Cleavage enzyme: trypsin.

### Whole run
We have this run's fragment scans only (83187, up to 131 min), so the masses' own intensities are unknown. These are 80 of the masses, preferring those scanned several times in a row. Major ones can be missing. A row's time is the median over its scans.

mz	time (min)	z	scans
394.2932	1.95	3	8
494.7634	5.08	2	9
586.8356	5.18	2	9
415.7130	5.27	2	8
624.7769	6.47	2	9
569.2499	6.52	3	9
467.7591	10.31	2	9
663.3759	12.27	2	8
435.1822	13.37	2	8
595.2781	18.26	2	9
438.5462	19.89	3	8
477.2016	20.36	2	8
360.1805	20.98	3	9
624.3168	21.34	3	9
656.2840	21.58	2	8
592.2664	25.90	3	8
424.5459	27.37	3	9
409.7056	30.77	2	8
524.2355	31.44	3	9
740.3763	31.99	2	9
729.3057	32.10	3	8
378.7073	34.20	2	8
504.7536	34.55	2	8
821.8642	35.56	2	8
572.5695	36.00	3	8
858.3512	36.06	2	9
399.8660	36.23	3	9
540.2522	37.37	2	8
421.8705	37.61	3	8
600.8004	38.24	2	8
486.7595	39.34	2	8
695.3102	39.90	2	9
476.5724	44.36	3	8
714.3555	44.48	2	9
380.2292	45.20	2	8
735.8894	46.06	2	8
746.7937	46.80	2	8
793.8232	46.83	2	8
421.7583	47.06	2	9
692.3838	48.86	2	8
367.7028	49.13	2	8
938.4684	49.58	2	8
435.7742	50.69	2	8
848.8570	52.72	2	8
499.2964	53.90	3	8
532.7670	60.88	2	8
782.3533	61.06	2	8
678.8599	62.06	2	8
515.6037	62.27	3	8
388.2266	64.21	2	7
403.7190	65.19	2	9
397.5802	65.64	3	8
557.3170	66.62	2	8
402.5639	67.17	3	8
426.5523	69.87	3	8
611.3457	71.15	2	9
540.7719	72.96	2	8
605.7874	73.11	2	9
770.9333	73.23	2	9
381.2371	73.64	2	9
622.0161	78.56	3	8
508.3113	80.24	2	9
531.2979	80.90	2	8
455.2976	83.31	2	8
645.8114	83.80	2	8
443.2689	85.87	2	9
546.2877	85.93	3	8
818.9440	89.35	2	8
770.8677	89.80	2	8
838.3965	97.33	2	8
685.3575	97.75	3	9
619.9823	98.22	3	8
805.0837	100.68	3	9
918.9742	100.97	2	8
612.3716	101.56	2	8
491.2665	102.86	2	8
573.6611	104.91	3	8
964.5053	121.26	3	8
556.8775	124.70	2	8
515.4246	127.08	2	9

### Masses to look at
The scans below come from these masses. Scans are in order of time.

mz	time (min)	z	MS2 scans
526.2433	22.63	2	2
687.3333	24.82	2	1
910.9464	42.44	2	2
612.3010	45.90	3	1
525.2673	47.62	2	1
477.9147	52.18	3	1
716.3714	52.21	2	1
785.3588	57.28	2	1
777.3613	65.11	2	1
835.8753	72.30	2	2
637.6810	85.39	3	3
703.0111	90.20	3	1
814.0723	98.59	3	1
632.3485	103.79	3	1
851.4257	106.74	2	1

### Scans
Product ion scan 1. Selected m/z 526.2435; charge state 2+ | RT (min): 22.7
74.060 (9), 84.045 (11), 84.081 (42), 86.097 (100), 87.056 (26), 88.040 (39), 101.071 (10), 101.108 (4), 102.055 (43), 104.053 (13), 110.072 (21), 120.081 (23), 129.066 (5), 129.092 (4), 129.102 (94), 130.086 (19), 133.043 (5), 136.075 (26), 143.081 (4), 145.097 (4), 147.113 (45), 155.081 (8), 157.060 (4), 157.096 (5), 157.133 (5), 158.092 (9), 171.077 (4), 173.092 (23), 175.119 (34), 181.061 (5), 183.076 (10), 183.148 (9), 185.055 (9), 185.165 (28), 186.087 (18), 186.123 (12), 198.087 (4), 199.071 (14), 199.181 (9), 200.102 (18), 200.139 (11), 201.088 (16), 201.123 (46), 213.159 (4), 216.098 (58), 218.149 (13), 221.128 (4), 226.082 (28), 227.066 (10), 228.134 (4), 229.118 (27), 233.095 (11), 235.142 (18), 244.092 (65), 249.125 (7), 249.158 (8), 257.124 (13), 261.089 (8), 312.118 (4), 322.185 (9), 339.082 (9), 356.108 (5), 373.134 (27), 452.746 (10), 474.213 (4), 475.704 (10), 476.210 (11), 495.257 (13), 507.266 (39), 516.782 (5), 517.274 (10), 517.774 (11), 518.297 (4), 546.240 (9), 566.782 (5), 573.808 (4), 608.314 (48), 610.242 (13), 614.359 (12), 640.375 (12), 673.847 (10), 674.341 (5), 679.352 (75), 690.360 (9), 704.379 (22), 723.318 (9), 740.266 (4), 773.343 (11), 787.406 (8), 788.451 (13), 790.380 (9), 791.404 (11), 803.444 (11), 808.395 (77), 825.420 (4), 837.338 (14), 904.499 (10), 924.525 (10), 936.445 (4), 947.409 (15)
Call: NEEATGQFR - very strong, 99%
Fragment matches:
74.060  T immonium
84.045  E-18 immonium
87.056  a1
101.071  Q immonium
102.055  E immonium
120.081  F immonium
158.092  y1-17
175.119  y1
216.098  a2
226.082  b2-18
227.066  b2-17
244.092  b2
322.185  y2
356.108  b3-17
373.134  b3
507.266  y4
608.314  y5
679.352  y6
790.380  y7-18
808.395  y7

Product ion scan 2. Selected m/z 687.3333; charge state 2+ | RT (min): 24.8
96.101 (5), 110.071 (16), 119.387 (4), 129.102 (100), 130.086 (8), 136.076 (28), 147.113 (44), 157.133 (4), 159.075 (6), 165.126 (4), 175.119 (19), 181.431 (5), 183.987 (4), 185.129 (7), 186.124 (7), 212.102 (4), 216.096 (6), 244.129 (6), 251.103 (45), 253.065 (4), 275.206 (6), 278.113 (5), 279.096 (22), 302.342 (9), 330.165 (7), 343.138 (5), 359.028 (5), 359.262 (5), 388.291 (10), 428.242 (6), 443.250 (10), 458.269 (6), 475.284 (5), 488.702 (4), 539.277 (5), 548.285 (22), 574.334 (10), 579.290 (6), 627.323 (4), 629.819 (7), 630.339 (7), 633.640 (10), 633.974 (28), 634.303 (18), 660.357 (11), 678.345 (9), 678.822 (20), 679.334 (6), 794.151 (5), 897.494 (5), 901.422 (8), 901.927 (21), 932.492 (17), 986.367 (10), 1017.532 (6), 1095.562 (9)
Call: DYYDKDADLKK - very strong, 99%
Fragment matches:
129.102  y1-18
130.086  y1-17
136.076  Y immonium
147.113  y1
251.103  a2
275.206  y2
279.096  b2
388.291  y3
539.277  y9-18^2+
548.285  y9^2+
629.819  y10^2+
678.822  prec-17^2+
932.492  y8
986.367  b8
1095.562  y9

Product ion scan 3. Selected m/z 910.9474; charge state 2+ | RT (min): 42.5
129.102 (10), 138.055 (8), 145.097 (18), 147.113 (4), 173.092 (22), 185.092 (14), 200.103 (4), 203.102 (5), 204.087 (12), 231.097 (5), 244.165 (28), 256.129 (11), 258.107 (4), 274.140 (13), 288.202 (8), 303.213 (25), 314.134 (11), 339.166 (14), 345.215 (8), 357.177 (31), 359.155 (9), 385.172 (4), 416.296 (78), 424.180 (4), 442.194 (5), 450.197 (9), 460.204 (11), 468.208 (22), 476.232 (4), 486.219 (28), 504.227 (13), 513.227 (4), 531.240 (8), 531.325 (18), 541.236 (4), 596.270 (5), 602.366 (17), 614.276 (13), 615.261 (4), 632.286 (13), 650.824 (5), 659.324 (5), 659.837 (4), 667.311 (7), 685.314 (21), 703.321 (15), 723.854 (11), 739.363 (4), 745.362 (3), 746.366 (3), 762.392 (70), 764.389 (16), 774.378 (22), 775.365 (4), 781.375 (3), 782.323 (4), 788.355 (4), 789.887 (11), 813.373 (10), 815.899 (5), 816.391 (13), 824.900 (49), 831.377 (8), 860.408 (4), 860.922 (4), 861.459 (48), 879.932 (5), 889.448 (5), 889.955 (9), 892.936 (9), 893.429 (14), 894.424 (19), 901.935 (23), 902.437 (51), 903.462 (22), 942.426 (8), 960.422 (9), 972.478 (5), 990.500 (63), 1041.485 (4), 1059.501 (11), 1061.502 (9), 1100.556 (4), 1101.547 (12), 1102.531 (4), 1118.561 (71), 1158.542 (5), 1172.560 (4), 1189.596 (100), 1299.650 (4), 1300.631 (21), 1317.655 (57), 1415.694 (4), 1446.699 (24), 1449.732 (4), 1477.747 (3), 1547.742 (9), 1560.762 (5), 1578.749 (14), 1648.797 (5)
Call: TATTEQAQEVC[+57.0215]ADIRK - very strong, 99%
Fragment matches:
129.102  y1-18
145.097  a2
147.113  y1
173.092  b2
185.092  internal TT-18
200.103  internal QA
203.102  internal TT
231.097  internal TE
256.129  b3-18
258.107  internal EQ
274.140  b3
303.213  y2
357.177  b4-18
359.155  internal TEQ
416.296  y3
460.204  internal TTEQ
476.232  a5
486.219  b5-18
504.227  b5
531.325  y4
602.366  y5
614.276  b6-18
615.261  b6-17
632.286  b6
650.824  y11-17^2+
659.324  y11^2+
685.314  b7-18
703.321  b7
723.854  y12^2+
745.362  y6-17
762.392  y6
774.378  y13^2+
813.373  b8-18
815.899  y14-18^2+
816.391  y14-17^2+
824.900  y14^2+
831.377  b8
860.408  y15^2+
861.459  y7
901.935  prec-18^2+
902.437  prec-17^2+
942.426  b9-18
960.422  b9
972.478  y8-18
990.500  y8
1041.485  b10-18
1059.501  b10
1100.556  y9-18
1101.547  y9-17
1118.561  y9
1172.560  y10-17
1189.596  y10
1299.650  y11-18
1300.631  y11-17
1317.655  y11
1446.699  y12
1547.742  y13
1648.797  y14

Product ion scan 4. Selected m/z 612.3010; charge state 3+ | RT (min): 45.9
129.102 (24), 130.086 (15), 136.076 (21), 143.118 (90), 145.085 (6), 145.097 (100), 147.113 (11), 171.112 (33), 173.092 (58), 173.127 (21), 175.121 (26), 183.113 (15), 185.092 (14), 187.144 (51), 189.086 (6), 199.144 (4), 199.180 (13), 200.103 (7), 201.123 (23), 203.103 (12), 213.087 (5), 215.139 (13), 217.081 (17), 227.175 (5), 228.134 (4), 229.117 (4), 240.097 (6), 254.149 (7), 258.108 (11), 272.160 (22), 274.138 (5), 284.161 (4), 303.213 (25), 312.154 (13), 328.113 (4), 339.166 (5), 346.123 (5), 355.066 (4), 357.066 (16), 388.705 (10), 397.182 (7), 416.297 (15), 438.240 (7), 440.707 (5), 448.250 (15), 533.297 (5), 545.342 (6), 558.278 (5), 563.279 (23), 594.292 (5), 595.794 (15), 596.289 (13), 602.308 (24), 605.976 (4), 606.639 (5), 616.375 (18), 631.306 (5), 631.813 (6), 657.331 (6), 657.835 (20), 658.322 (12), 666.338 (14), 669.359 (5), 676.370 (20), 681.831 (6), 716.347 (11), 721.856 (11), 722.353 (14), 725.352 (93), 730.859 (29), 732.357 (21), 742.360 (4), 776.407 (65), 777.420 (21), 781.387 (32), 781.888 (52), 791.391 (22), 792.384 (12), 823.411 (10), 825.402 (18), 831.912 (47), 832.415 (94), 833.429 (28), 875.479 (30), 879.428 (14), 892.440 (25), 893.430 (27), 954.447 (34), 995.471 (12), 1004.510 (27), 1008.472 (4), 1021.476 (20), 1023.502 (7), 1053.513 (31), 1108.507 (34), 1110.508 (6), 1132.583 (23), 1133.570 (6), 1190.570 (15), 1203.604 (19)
Call: unidentified

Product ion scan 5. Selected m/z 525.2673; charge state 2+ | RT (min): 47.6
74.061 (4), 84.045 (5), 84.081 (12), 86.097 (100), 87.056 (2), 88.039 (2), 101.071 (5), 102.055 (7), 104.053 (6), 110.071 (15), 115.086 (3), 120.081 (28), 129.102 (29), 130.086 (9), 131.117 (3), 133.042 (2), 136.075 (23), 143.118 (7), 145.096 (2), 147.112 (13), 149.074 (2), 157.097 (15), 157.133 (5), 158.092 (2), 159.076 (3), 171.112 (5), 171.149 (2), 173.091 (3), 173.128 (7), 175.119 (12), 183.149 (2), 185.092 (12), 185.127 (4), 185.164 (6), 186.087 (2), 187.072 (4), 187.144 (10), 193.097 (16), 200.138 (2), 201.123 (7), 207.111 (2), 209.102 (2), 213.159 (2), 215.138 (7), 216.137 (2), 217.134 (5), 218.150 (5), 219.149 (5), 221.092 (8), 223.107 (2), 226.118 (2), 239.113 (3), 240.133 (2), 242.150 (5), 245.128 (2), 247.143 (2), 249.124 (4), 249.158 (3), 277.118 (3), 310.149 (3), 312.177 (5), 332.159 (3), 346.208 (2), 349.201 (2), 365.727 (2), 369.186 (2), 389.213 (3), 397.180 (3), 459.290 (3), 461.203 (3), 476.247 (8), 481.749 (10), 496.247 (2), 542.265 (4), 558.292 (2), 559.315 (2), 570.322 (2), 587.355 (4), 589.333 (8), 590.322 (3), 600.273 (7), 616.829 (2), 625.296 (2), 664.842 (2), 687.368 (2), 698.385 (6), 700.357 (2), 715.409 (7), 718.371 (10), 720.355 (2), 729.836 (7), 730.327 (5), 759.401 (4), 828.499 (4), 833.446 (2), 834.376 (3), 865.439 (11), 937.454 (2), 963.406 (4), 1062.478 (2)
Call: SPFELSGGQK - very strong, 99%
Fragment matches:
84.045  E-18 immonium
84.081  K-17 immonium
86.097  L/I immonium
101.071  Q immonium
102.055  E immonium
120.081  F immonium
129.102  y1-18
130.086  y1-17
147.112  y1
157.097  a2
185.092  b2
332.159  b3
389.213  y4
461.203  b4
476.247  y5
481.749  y9^2+
589.333  y6
700.357  y7-18
718.371  y7
865.439  y8

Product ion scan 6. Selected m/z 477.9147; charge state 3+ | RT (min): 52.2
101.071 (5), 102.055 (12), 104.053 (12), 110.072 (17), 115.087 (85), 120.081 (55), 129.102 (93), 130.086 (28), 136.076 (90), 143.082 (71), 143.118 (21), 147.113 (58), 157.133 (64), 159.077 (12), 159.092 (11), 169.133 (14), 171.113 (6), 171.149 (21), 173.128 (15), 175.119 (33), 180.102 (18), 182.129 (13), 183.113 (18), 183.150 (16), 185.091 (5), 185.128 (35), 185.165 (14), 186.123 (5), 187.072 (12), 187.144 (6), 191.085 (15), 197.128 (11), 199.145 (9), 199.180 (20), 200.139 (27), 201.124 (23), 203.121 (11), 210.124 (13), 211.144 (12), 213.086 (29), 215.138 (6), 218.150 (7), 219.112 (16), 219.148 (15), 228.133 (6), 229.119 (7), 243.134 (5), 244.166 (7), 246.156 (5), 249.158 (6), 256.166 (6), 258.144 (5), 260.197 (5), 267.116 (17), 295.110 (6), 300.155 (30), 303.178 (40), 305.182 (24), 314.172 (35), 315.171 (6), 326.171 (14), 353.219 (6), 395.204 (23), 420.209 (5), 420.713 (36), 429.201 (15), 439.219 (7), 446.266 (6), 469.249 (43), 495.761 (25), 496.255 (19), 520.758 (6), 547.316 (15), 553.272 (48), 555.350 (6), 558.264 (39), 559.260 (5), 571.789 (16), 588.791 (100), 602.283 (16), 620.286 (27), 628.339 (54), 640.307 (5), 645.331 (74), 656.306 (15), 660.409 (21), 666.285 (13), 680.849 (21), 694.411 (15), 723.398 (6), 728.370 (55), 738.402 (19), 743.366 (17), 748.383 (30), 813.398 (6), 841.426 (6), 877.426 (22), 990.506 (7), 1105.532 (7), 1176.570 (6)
Call: AAIADLEKAEDSAK - very strong, 99%
Fragment matches:
102.055  E immonium
115.087  a2
129.102  y1-18
130.086  y1-17
143.082  b2
147.113  y1
200.139  y2-18
201.124  y2-17
218.150  y2
256.166  b3
300.155  internal IAD
305.182  y3
420.209  y4
429.201  internal ADLE
439.219  y8^2+
495.761  y9^2+
553.272  y10^2+
588.791  y11^2+
602.283  y6-18
620.286  y6
645.331  y12^2+
680.849  y13^2+
748.383  y7
877.426  y8
990.506  y9
1105.532  y10
1176.570  y11

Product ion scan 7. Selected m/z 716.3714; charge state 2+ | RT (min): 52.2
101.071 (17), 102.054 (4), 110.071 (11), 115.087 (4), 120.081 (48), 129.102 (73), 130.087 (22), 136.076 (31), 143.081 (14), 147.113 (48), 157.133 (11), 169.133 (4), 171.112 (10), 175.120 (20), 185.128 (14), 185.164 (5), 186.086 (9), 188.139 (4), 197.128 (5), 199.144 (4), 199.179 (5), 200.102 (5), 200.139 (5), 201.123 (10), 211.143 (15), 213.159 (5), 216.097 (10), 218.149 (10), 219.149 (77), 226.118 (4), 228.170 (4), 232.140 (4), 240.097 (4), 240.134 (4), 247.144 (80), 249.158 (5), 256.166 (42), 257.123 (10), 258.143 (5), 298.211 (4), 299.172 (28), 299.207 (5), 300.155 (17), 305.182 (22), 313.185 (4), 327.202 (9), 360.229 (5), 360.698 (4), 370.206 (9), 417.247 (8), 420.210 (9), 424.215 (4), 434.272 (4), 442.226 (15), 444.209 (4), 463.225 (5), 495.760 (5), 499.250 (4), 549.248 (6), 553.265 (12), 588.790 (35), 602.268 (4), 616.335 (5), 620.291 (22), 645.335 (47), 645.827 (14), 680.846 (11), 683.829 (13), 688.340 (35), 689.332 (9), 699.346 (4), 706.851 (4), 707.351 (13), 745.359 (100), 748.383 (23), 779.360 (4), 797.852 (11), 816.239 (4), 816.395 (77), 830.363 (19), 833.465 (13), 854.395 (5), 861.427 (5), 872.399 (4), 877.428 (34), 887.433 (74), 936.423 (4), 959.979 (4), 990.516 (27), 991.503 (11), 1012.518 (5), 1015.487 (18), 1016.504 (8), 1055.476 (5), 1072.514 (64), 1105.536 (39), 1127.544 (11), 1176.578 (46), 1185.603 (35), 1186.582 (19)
The same neutral mass as scan 6, in a different charge state and at about the same time. The peaks in common include scan 6's y9, y9^2+, y10, y10^2+, y11, y11^2+, y12^2+ and y13^2+.
Call: AAIADLEKAEDSAK - very strong, 99%
Fragment matches:
102.054  E immonium
115.087  a2
129.102  y1-18
130.087  y1-17
143.081  b2
147.113  y1
200.139  y2-18
201.123  y2-17
218.149  y2
228.170  a3
256.166  b3
299.207  a4
300.155  internal IAD
305.182  y3
327.202  b4
420.210  y4
424.215  b5-18
442.226  b5
444.209  internal KAED
495.760  y9^2+
549.248  y5
553.265  y10^2+
588.790  y11^2+
602.268  y6-18
620.291  y6
645.335  y12^2+
680.846  y13^2+
707.351  prec-18^2+
748.383  y7
877.428  y8
990.516  y9
1012.518  b10
1105.536  y10
1127.544  b11
1176.578  y11

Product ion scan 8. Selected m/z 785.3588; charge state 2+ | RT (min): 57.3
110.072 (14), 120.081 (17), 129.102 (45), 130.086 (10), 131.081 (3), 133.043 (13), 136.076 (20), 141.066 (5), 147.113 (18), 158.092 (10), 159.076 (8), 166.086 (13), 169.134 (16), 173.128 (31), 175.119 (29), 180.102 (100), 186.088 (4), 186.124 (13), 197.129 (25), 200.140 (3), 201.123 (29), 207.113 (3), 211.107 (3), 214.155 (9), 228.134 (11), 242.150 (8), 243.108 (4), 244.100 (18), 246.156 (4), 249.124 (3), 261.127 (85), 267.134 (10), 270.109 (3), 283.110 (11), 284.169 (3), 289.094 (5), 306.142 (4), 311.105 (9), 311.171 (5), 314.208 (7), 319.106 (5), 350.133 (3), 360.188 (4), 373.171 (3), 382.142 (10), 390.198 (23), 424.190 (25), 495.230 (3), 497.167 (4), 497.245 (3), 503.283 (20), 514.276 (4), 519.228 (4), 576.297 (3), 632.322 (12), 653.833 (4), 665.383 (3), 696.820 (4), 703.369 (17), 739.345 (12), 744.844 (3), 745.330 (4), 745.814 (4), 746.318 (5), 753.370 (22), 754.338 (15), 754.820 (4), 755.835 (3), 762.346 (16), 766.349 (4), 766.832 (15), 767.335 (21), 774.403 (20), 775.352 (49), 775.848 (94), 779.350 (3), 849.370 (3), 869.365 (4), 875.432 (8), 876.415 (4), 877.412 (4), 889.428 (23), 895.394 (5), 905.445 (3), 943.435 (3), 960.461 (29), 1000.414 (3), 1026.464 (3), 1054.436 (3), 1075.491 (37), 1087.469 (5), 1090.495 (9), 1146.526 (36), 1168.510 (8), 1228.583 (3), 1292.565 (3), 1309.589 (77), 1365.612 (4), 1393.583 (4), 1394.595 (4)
Call: IM[+15.9949]YADADAAELNEK - very strong, 99%
Fragment matches:
129.102  y1-18
130.086  y1-17
136.076  Y immonium
147.113  y1
197.129  b2-64
261.127  b2
350.133  internal YAD
373.171  y3-17
382.142  internal M[+15.9949]YA
390.198  y3
424.190  b3
495.230  b4
497.167  internal M[+15.9949]YAD
503.283  y4
632.322  y5
703.369  y6
774.403  y7
889.428  y8
943.435  y9-17
960.461  y9
1075.491  y10
1146.526  y11
1292.565  y12-17
1309.589  y12

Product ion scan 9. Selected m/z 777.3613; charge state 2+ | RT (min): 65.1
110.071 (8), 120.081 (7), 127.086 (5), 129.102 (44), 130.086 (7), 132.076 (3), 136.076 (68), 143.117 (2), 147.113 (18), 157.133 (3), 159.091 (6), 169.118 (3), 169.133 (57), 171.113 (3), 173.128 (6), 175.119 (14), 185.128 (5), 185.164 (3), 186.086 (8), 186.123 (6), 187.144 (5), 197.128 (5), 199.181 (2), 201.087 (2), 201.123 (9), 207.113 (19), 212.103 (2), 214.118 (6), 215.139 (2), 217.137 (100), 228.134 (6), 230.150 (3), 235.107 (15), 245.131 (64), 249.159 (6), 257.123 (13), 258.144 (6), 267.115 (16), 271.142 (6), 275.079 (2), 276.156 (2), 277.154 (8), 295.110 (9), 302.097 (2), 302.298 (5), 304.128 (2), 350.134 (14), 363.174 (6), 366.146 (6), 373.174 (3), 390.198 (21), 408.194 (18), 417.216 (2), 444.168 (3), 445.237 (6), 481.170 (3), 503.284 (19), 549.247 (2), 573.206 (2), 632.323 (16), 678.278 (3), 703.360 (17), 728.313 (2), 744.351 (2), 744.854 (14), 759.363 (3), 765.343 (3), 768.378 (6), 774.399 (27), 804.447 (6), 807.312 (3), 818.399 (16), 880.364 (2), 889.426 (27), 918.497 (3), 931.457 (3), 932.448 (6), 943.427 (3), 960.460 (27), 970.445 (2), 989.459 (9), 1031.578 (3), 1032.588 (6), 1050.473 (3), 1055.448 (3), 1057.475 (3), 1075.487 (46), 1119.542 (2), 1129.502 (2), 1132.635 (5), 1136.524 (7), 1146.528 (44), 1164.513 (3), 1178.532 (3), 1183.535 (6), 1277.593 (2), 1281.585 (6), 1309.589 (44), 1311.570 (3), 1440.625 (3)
Relative to scan 8, this peptide measures about 15.99 Da lighter. Shared peaks include scan 8's y5, y6, y7, y8, y9, y10, y11 and y12. Moved by the same mass: that scan's b2 to 245.131, b3 to 408.194.
Call: IMYADADAAELNEK - very strong, 99%
Fragment matches:
129.102  y1-18
130.086  y1-17
136.076  Y immonium
147.113  y1
201.087  internal AE
207.113  internal YA-28
217.137  a2
228.134  internal LN
235.107  internal YA
245.131  b2
258.144  y2-18
267.115  internal MY-28
276.156  y2
295.110  internal MY
302.097  internal DAD
350.134  internal YAD
366.146  internal MYA
373.174  y3-17
390.198  y3
408.194  b3
503.284  y4
632.323  y5
703.360  y6
774.399  y7
889.426  y8
943.427  y9-17
960.460  y9
1057.475  y10-18
1075.487  y10
1129.502  y11-17
1136.524  a11
1146.528  y11
1164.513  b11
1309.589  y12
1440.625  y13

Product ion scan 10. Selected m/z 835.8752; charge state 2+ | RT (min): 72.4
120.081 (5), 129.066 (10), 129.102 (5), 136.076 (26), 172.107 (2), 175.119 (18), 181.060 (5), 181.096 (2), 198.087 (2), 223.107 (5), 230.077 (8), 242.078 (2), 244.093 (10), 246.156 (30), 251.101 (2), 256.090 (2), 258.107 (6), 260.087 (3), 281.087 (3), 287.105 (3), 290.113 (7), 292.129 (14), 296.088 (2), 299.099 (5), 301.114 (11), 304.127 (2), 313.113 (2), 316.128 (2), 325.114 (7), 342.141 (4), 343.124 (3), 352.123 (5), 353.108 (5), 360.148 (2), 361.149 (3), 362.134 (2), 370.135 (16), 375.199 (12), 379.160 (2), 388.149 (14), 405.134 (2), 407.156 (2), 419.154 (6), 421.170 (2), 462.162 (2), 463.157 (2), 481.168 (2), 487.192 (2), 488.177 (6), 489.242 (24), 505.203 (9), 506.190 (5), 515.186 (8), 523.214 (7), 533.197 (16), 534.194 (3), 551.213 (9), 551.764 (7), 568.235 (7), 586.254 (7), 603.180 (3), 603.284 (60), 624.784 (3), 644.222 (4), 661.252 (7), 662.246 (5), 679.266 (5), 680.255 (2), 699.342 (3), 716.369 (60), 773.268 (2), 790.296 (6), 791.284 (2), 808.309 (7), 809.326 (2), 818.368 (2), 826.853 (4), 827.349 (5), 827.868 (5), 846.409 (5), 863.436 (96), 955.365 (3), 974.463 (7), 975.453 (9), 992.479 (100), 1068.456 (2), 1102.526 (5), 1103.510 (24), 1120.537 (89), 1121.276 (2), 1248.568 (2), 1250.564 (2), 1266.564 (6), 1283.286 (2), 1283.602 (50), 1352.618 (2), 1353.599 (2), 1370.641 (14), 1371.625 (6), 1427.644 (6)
Call: AGDGSYQEFLNNEAR - very strong, 99%
Fragment matches:
120.081  F immonium
129.066  b2
136.076  Y immonium
175.119  y1
223.107  internal SY-28
230.077  internal GDG
242.078  internal DGS-18
244.093  b3
246.156  y2
251.101  internal SY
258.107  internal QE
260.087  internal DGS
292.129  internal YQ
301.114  b4
360.148  a5
361.149  internal SYQ-18
370.135  b5-18
375.199  y3
379.160  internal SYQ
388.149  b5
421.170  internal YQE
489.242  y4
523.214  a6
533.197  b6-18
551.213  b6
551.764  y9-18^2+
586.254  y5-17
603.284  y5
661.252  b7-18
662.246  b7-17
679.266  b7
699.342  y6-17
716.369  y6
790.296  b8-18
791.284  b8-17
808.309  b8
827.349  prec-17^2+
846.409  y7-17
863.436  y7
974.463  y8-18
975.453  y8-17
992.479  y8
1068.456  b10
1102.526  y9-18
1103.510  y9-17
1120.537  y9
1266.564  y10-17
1283.602  y10
1352.618  y11-18
1353.599  y11-17
1370.641  y11
1427.644  y12

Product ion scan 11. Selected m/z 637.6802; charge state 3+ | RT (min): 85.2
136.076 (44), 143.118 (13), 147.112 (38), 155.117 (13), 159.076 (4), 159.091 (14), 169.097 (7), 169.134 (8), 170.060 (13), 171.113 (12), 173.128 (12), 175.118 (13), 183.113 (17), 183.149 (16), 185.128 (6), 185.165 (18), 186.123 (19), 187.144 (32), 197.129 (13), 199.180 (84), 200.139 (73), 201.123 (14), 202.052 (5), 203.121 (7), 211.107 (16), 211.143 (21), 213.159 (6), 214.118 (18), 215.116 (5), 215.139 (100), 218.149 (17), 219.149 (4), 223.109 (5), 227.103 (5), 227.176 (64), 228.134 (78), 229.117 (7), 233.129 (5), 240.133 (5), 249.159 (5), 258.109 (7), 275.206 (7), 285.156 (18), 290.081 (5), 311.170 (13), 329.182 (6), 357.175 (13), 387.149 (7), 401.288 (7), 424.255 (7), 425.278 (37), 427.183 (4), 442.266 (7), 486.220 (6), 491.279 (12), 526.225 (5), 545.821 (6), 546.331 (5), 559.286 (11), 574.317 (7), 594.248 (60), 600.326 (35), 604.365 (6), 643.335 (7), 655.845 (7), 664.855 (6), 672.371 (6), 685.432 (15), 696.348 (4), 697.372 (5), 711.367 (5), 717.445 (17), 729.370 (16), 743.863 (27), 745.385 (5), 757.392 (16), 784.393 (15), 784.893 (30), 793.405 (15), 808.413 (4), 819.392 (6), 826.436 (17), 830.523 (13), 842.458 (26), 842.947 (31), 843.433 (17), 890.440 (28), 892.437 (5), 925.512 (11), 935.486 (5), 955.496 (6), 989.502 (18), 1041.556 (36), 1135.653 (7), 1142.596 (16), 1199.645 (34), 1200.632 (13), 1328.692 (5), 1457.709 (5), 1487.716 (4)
Call: LLVQEEPIVAM[+15.9949]LSHSTK - very strong, 99%
Fragment matches:
147.112  y1
199.180  a2
227.176  b2
357.175  internal VQE
387.149  internal QEE
486.220  internal VQEE
559.286  y5
600.326  y11^2+
655.845  y12-18^2+
664.855  y12^2+
672.371  y6
697.372  y13-64^2+
729.370  y13^2+
784.393  y14-18^2+
784.893  y14-17^2+
793.405  y14^2+
819.392  y7
842.947  y15^2+
890.440  y8
925.512  y9-64
989.502  y9
1135.653  y11-64
1199.645  y11
1328.692  y12
1457.709  y13

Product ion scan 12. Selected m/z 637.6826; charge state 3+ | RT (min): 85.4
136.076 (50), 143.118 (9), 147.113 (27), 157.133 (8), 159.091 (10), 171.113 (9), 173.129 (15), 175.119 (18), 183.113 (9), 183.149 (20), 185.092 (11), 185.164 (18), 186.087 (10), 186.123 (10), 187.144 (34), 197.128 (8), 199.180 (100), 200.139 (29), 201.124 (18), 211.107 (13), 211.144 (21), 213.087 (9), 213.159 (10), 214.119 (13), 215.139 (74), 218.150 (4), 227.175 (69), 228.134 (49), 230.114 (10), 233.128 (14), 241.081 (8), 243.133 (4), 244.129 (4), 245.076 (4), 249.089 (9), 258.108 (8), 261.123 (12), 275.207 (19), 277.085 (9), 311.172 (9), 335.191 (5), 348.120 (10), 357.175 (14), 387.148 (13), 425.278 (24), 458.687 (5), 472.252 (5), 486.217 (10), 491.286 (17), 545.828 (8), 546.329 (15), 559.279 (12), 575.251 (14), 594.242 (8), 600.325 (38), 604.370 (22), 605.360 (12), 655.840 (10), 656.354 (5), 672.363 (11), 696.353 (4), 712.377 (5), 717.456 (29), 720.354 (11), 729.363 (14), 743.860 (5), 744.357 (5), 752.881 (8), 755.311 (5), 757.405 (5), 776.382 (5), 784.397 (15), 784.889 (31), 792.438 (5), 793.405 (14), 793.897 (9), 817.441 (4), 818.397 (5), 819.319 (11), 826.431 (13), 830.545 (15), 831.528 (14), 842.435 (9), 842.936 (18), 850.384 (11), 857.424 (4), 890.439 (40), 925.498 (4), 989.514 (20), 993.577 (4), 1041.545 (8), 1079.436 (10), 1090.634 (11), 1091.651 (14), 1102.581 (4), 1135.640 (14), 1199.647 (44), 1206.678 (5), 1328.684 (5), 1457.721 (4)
The same precursor as scan 11 and at about the same time. Shared peaks include scan 11's y9, y11, y11^2+, y12, y13, y13^2+, y14^2+ and y15^2+.
Call: LLVQEEPIVAM[+15.9949]LSHSTK - very strong, 99%
Fragment matches:
147.113  y1
199.180  a2
227.175  b2
335.191  y3
357.175  internal VQE
387.148  internal QEE
472.252  y4
486.217  internal VQEE
559.279  y5
600.325  y11^2+
655.840  y12-18^2+
672.363  y6
712.377  b6
720.354  y13-18^2+
729.363  y13^2+
784.397  y14-18^2+
784.889  y14-17^2+
793.405  y14^2+
842.936  y15^2+
890.439  y8
989.514  y9
1102.581  y10
1135.640  y11-64
1199.647  y11
1328.684  y12
1457.721  y13
Probably co-isolated: M[+15.9949]EANLEDPYILITDKK [z=3] - y2 275.207, b2 277.085, b3 348.120, b5 575.251, b7 819.319, b9 1079.436

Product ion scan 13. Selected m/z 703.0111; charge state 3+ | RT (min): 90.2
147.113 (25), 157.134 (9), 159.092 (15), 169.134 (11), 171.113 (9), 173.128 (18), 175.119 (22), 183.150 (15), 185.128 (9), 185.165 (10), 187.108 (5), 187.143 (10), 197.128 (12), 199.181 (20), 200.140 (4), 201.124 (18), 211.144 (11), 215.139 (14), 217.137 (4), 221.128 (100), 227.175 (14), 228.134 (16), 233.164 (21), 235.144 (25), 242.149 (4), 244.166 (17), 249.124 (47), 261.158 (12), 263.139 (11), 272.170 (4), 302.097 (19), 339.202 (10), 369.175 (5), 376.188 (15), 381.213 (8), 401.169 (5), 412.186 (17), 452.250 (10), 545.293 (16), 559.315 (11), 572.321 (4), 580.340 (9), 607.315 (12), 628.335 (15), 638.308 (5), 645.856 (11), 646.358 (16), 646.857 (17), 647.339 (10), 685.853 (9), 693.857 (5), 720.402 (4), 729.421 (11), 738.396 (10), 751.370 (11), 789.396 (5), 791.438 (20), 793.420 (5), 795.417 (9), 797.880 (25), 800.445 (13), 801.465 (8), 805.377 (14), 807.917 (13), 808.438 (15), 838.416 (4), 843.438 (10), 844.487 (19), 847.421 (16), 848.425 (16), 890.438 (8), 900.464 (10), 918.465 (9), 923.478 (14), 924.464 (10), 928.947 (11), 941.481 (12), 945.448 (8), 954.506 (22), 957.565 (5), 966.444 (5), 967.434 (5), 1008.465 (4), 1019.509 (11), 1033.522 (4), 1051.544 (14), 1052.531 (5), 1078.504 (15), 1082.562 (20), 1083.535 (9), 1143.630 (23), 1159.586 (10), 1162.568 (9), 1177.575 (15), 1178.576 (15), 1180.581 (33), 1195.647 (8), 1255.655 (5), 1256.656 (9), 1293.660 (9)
Call: TFYVGDEIEQDDIKASFK via the M+2 peak - very strong, 99%
Fragment matches:
147.113  y1
221.128  a2
249.124  b2
302.097  internal GDE
381.213  y3
401.169  internal VGDE
412.186  b3
452.250  y4
580.340  y5
647.339  y11^2+
791.438  y7-17
797.880  y14^2+
838.416  y15-18^2+
847.421  y15^2+
923.478  y8
928.947  y16^2+
1033.522  y9-18
1051.544  y9
1162.568  y10-18
1180.581  y10
1293.660  y11

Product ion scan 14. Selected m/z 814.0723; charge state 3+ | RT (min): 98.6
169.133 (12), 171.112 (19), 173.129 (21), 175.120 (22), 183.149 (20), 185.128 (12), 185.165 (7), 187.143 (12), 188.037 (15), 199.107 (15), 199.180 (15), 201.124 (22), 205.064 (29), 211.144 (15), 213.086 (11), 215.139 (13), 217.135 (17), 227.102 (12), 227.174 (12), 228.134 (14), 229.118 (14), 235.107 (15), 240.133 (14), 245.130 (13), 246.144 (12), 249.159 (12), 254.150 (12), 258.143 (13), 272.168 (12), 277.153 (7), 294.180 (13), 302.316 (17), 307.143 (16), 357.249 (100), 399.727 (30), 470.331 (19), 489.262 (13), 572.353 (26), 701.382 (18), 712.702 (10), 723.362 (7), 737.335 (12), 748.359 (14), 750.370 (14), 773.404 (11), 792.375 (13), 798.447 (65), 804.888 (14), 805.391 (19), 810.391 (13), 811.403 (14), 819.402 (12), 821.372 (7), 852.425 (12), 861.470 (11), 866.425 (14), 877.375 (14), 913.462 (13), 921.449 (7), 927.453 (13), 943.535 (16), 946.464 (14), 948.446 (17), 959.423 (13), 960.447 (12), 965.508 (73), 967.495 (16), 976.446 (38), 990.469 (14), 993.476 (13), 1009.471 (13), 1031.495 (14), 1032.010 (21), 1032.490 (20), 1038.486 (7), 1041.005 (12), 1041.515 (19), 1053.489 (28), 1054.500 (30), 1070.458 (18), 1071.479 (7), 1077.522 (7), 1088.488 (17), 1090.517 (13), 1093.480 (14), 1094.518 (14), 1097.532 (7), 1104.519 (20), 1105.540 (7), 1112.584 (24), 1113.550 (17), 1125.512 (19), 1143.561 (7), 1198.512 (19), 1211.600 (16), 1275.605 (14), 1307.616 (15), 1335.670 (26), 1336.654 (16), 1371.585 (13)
Call: TPMHITEMEQKFPEAFVQFK via the M+2 peak - moderate, 70%
Fragment matches:
171.112  a2
199.107  b2
277.153  y2-17
294.180  y2
737.335  b12^2+
792.375  b7-18
810.391  b7
921.449  y15-17^2+
965.508  y8
1070.458  b9
1112.584  y9
1198.512  b10

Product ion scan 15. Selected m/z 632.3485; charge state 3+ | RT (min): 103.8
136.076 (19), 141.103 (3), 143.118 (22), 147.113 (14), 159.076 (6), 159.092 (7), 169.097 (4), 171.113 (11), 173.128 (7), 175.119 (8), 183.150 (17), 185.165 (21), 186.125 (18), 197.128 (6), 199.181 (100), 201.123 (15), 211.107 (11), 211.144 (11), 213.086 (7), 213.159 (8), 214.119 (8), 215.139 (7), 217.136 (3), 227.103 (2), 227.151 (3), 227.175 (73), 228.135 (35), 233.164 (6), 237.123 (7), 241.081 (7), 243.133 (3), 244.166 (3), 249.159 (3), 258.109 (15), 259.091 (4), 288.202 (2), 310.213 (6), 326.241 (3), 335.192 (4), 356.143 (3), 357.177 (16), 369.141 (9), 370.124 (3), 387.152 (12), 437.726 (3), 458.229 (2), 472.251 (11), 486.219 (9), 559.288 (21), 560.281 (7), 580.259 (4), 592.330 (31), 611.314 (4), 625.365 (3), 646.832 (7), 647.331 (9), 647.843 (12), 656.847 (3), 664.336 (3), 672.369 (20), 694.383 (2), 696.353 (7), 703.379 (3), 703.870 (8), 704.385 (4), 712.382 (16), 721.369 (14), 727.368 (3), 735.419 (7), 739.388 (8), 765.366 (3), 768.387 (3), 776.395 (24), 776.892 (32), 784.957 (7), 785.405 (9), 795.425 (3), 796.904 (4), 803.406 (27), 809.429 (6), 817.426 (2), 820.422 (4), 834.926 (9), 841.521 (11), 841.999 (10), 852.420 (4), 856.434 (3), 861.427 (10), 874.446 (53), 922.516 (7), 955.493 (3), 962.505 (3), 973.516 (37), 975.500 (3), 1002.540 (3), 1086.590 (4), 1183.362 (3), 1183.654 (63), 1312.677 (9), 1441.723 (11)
Against scan 11, this peptide measures about 16.00 Da lighter. Recurring here: that scan's b2, y1, y5 and y6. Shifted by that mass, divided by the ion's charge: that scan's y7 to 803.406, y8 to 874.446, y9 to 973.516, y11 to 1183.654, y11^2+ to 592.330.
Call: LLVQEEPIVAMLSHSTK - very strong, 99%
Fragment matches:
143.118  internal VA-28
147.113  y1
159.092  y3-18^2+
171.113  internal VA
173.128  internal LS-28
183.150  internal PI-28
185.165  internal LV-28
199.181  a2
201.123  internal LS
211.144  internal PI
213.159  internal LV
227.103  internal EP
227.175  b2
228.135  internal VQ
241.081  internal EE-18
258.109  internal QE
259.091  internal EE
310.213  internal PIV
326.241  b3
335.192  y3
356.143  internal EEP
357.177  internal VQE
369.141  internal QEE-18
387.152  internal QEE
437.726  y8^2+
472.251  y4
486.219  internal VQEE
559.288  y5
592.330  y11^2+
647.843  y12-18^2+
656.847  y12^2+
672.369  y6
694.383  b6-18
712.382  b6
721.369  y13^2+
776.395  y14-18^2+
776.892  y14-17^2+
785.405  y14^2+
803.406  y7
809.429  b7
834.926  y15^2+
856.434  y8-18
874.446  y8
922.516  b8
955.493  y9-18
973.516  y9
1086.590  y10
1183.654  y11
1312.677  y12
1441.723  y13

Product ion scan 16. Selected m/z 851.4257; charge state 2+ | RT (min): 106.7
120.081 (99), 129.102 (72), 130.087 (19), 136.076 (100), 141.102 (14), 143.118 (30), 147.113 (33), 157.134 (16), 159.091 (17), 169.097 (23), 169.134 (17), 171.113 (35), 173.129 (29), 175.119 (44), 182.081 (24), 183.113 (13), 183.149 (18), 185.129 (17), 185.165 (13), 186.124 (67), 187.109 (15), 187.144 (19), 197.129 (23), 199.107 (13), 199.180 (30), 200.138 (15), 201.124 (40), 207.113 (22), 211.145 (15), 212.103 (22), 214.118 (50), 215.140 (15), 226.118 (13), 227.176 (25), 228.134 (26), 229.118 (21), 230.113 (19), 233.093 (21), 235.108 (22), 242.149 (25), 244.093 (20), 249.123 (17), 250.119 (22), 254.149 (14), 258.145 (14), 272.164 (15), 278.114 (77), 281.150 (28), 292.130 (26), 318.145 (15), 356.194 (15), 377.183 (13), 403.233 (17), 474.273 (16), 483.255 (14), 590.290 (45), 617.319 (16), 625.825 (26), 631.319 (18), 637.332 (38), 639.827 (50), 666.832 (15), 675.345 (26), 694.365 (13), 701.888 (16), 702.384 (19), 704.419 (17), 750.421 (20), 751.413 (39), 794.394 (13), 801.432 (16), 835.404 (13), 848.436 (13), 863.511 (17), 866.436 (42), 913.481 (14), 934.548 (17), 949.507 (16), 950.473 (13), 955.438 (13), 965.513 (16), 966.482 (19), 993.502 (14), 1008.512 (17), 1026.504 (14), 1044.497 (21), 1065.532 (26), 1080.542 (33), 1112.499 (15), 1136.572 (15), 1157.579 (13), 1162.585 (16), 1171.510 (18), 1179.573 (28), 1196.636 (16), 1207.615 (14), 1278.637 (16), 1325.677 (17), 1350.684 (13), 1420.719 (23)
Call: YNVEDFALIYAGAQK - very strong, 99%
Fragment matches:
120.081  F immonium
129.102  y1-18
130.087  y1-17
136.076  Y immonium
147.113  y1
250.119  a2
258.145  y2-17
278.114  b2
292.130  internal YAG
377.183  b3
403.233  y4
474.273  y5
637.332  y6
750.421  y7
863.511  y8
934.548  y9
1065.532  b9
1196.636  y11
1325.677  y12

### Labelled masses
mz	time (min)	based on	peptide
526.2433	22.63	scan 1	NEEATGQFR
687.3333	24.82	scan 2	DYYDKDADLKK
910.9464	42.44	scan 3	TATTEQAQEVC[+57.0215]ADIRK
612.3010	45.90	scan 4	unassigned
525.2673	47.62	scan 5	SPFELSGGQK
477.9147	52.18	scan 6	AAIADLEKAEDSAK
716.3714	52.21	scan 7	AAIADLEKAEDSAK
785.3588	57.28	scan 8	IM[+15.9949]YADADAAELNEK
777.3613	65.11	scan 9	IMYADADAAELNEK
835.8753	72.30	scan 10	AGDGSYQEFLNNEAR
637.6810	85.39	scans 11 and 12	LLVQEEPIVAM[+15.9949]LSHSTK
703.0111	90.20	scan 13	TFYVGDEIEQDDIKASFK via the M+2 peak
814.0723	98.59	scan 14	TPMHITEMEQKFPEAFVQFK via the M+2 peak (uncertain)
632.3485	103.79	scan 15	LLVQEEPIVAMLSHSTK
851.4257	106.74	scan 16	YNVEDFALIYAGAQK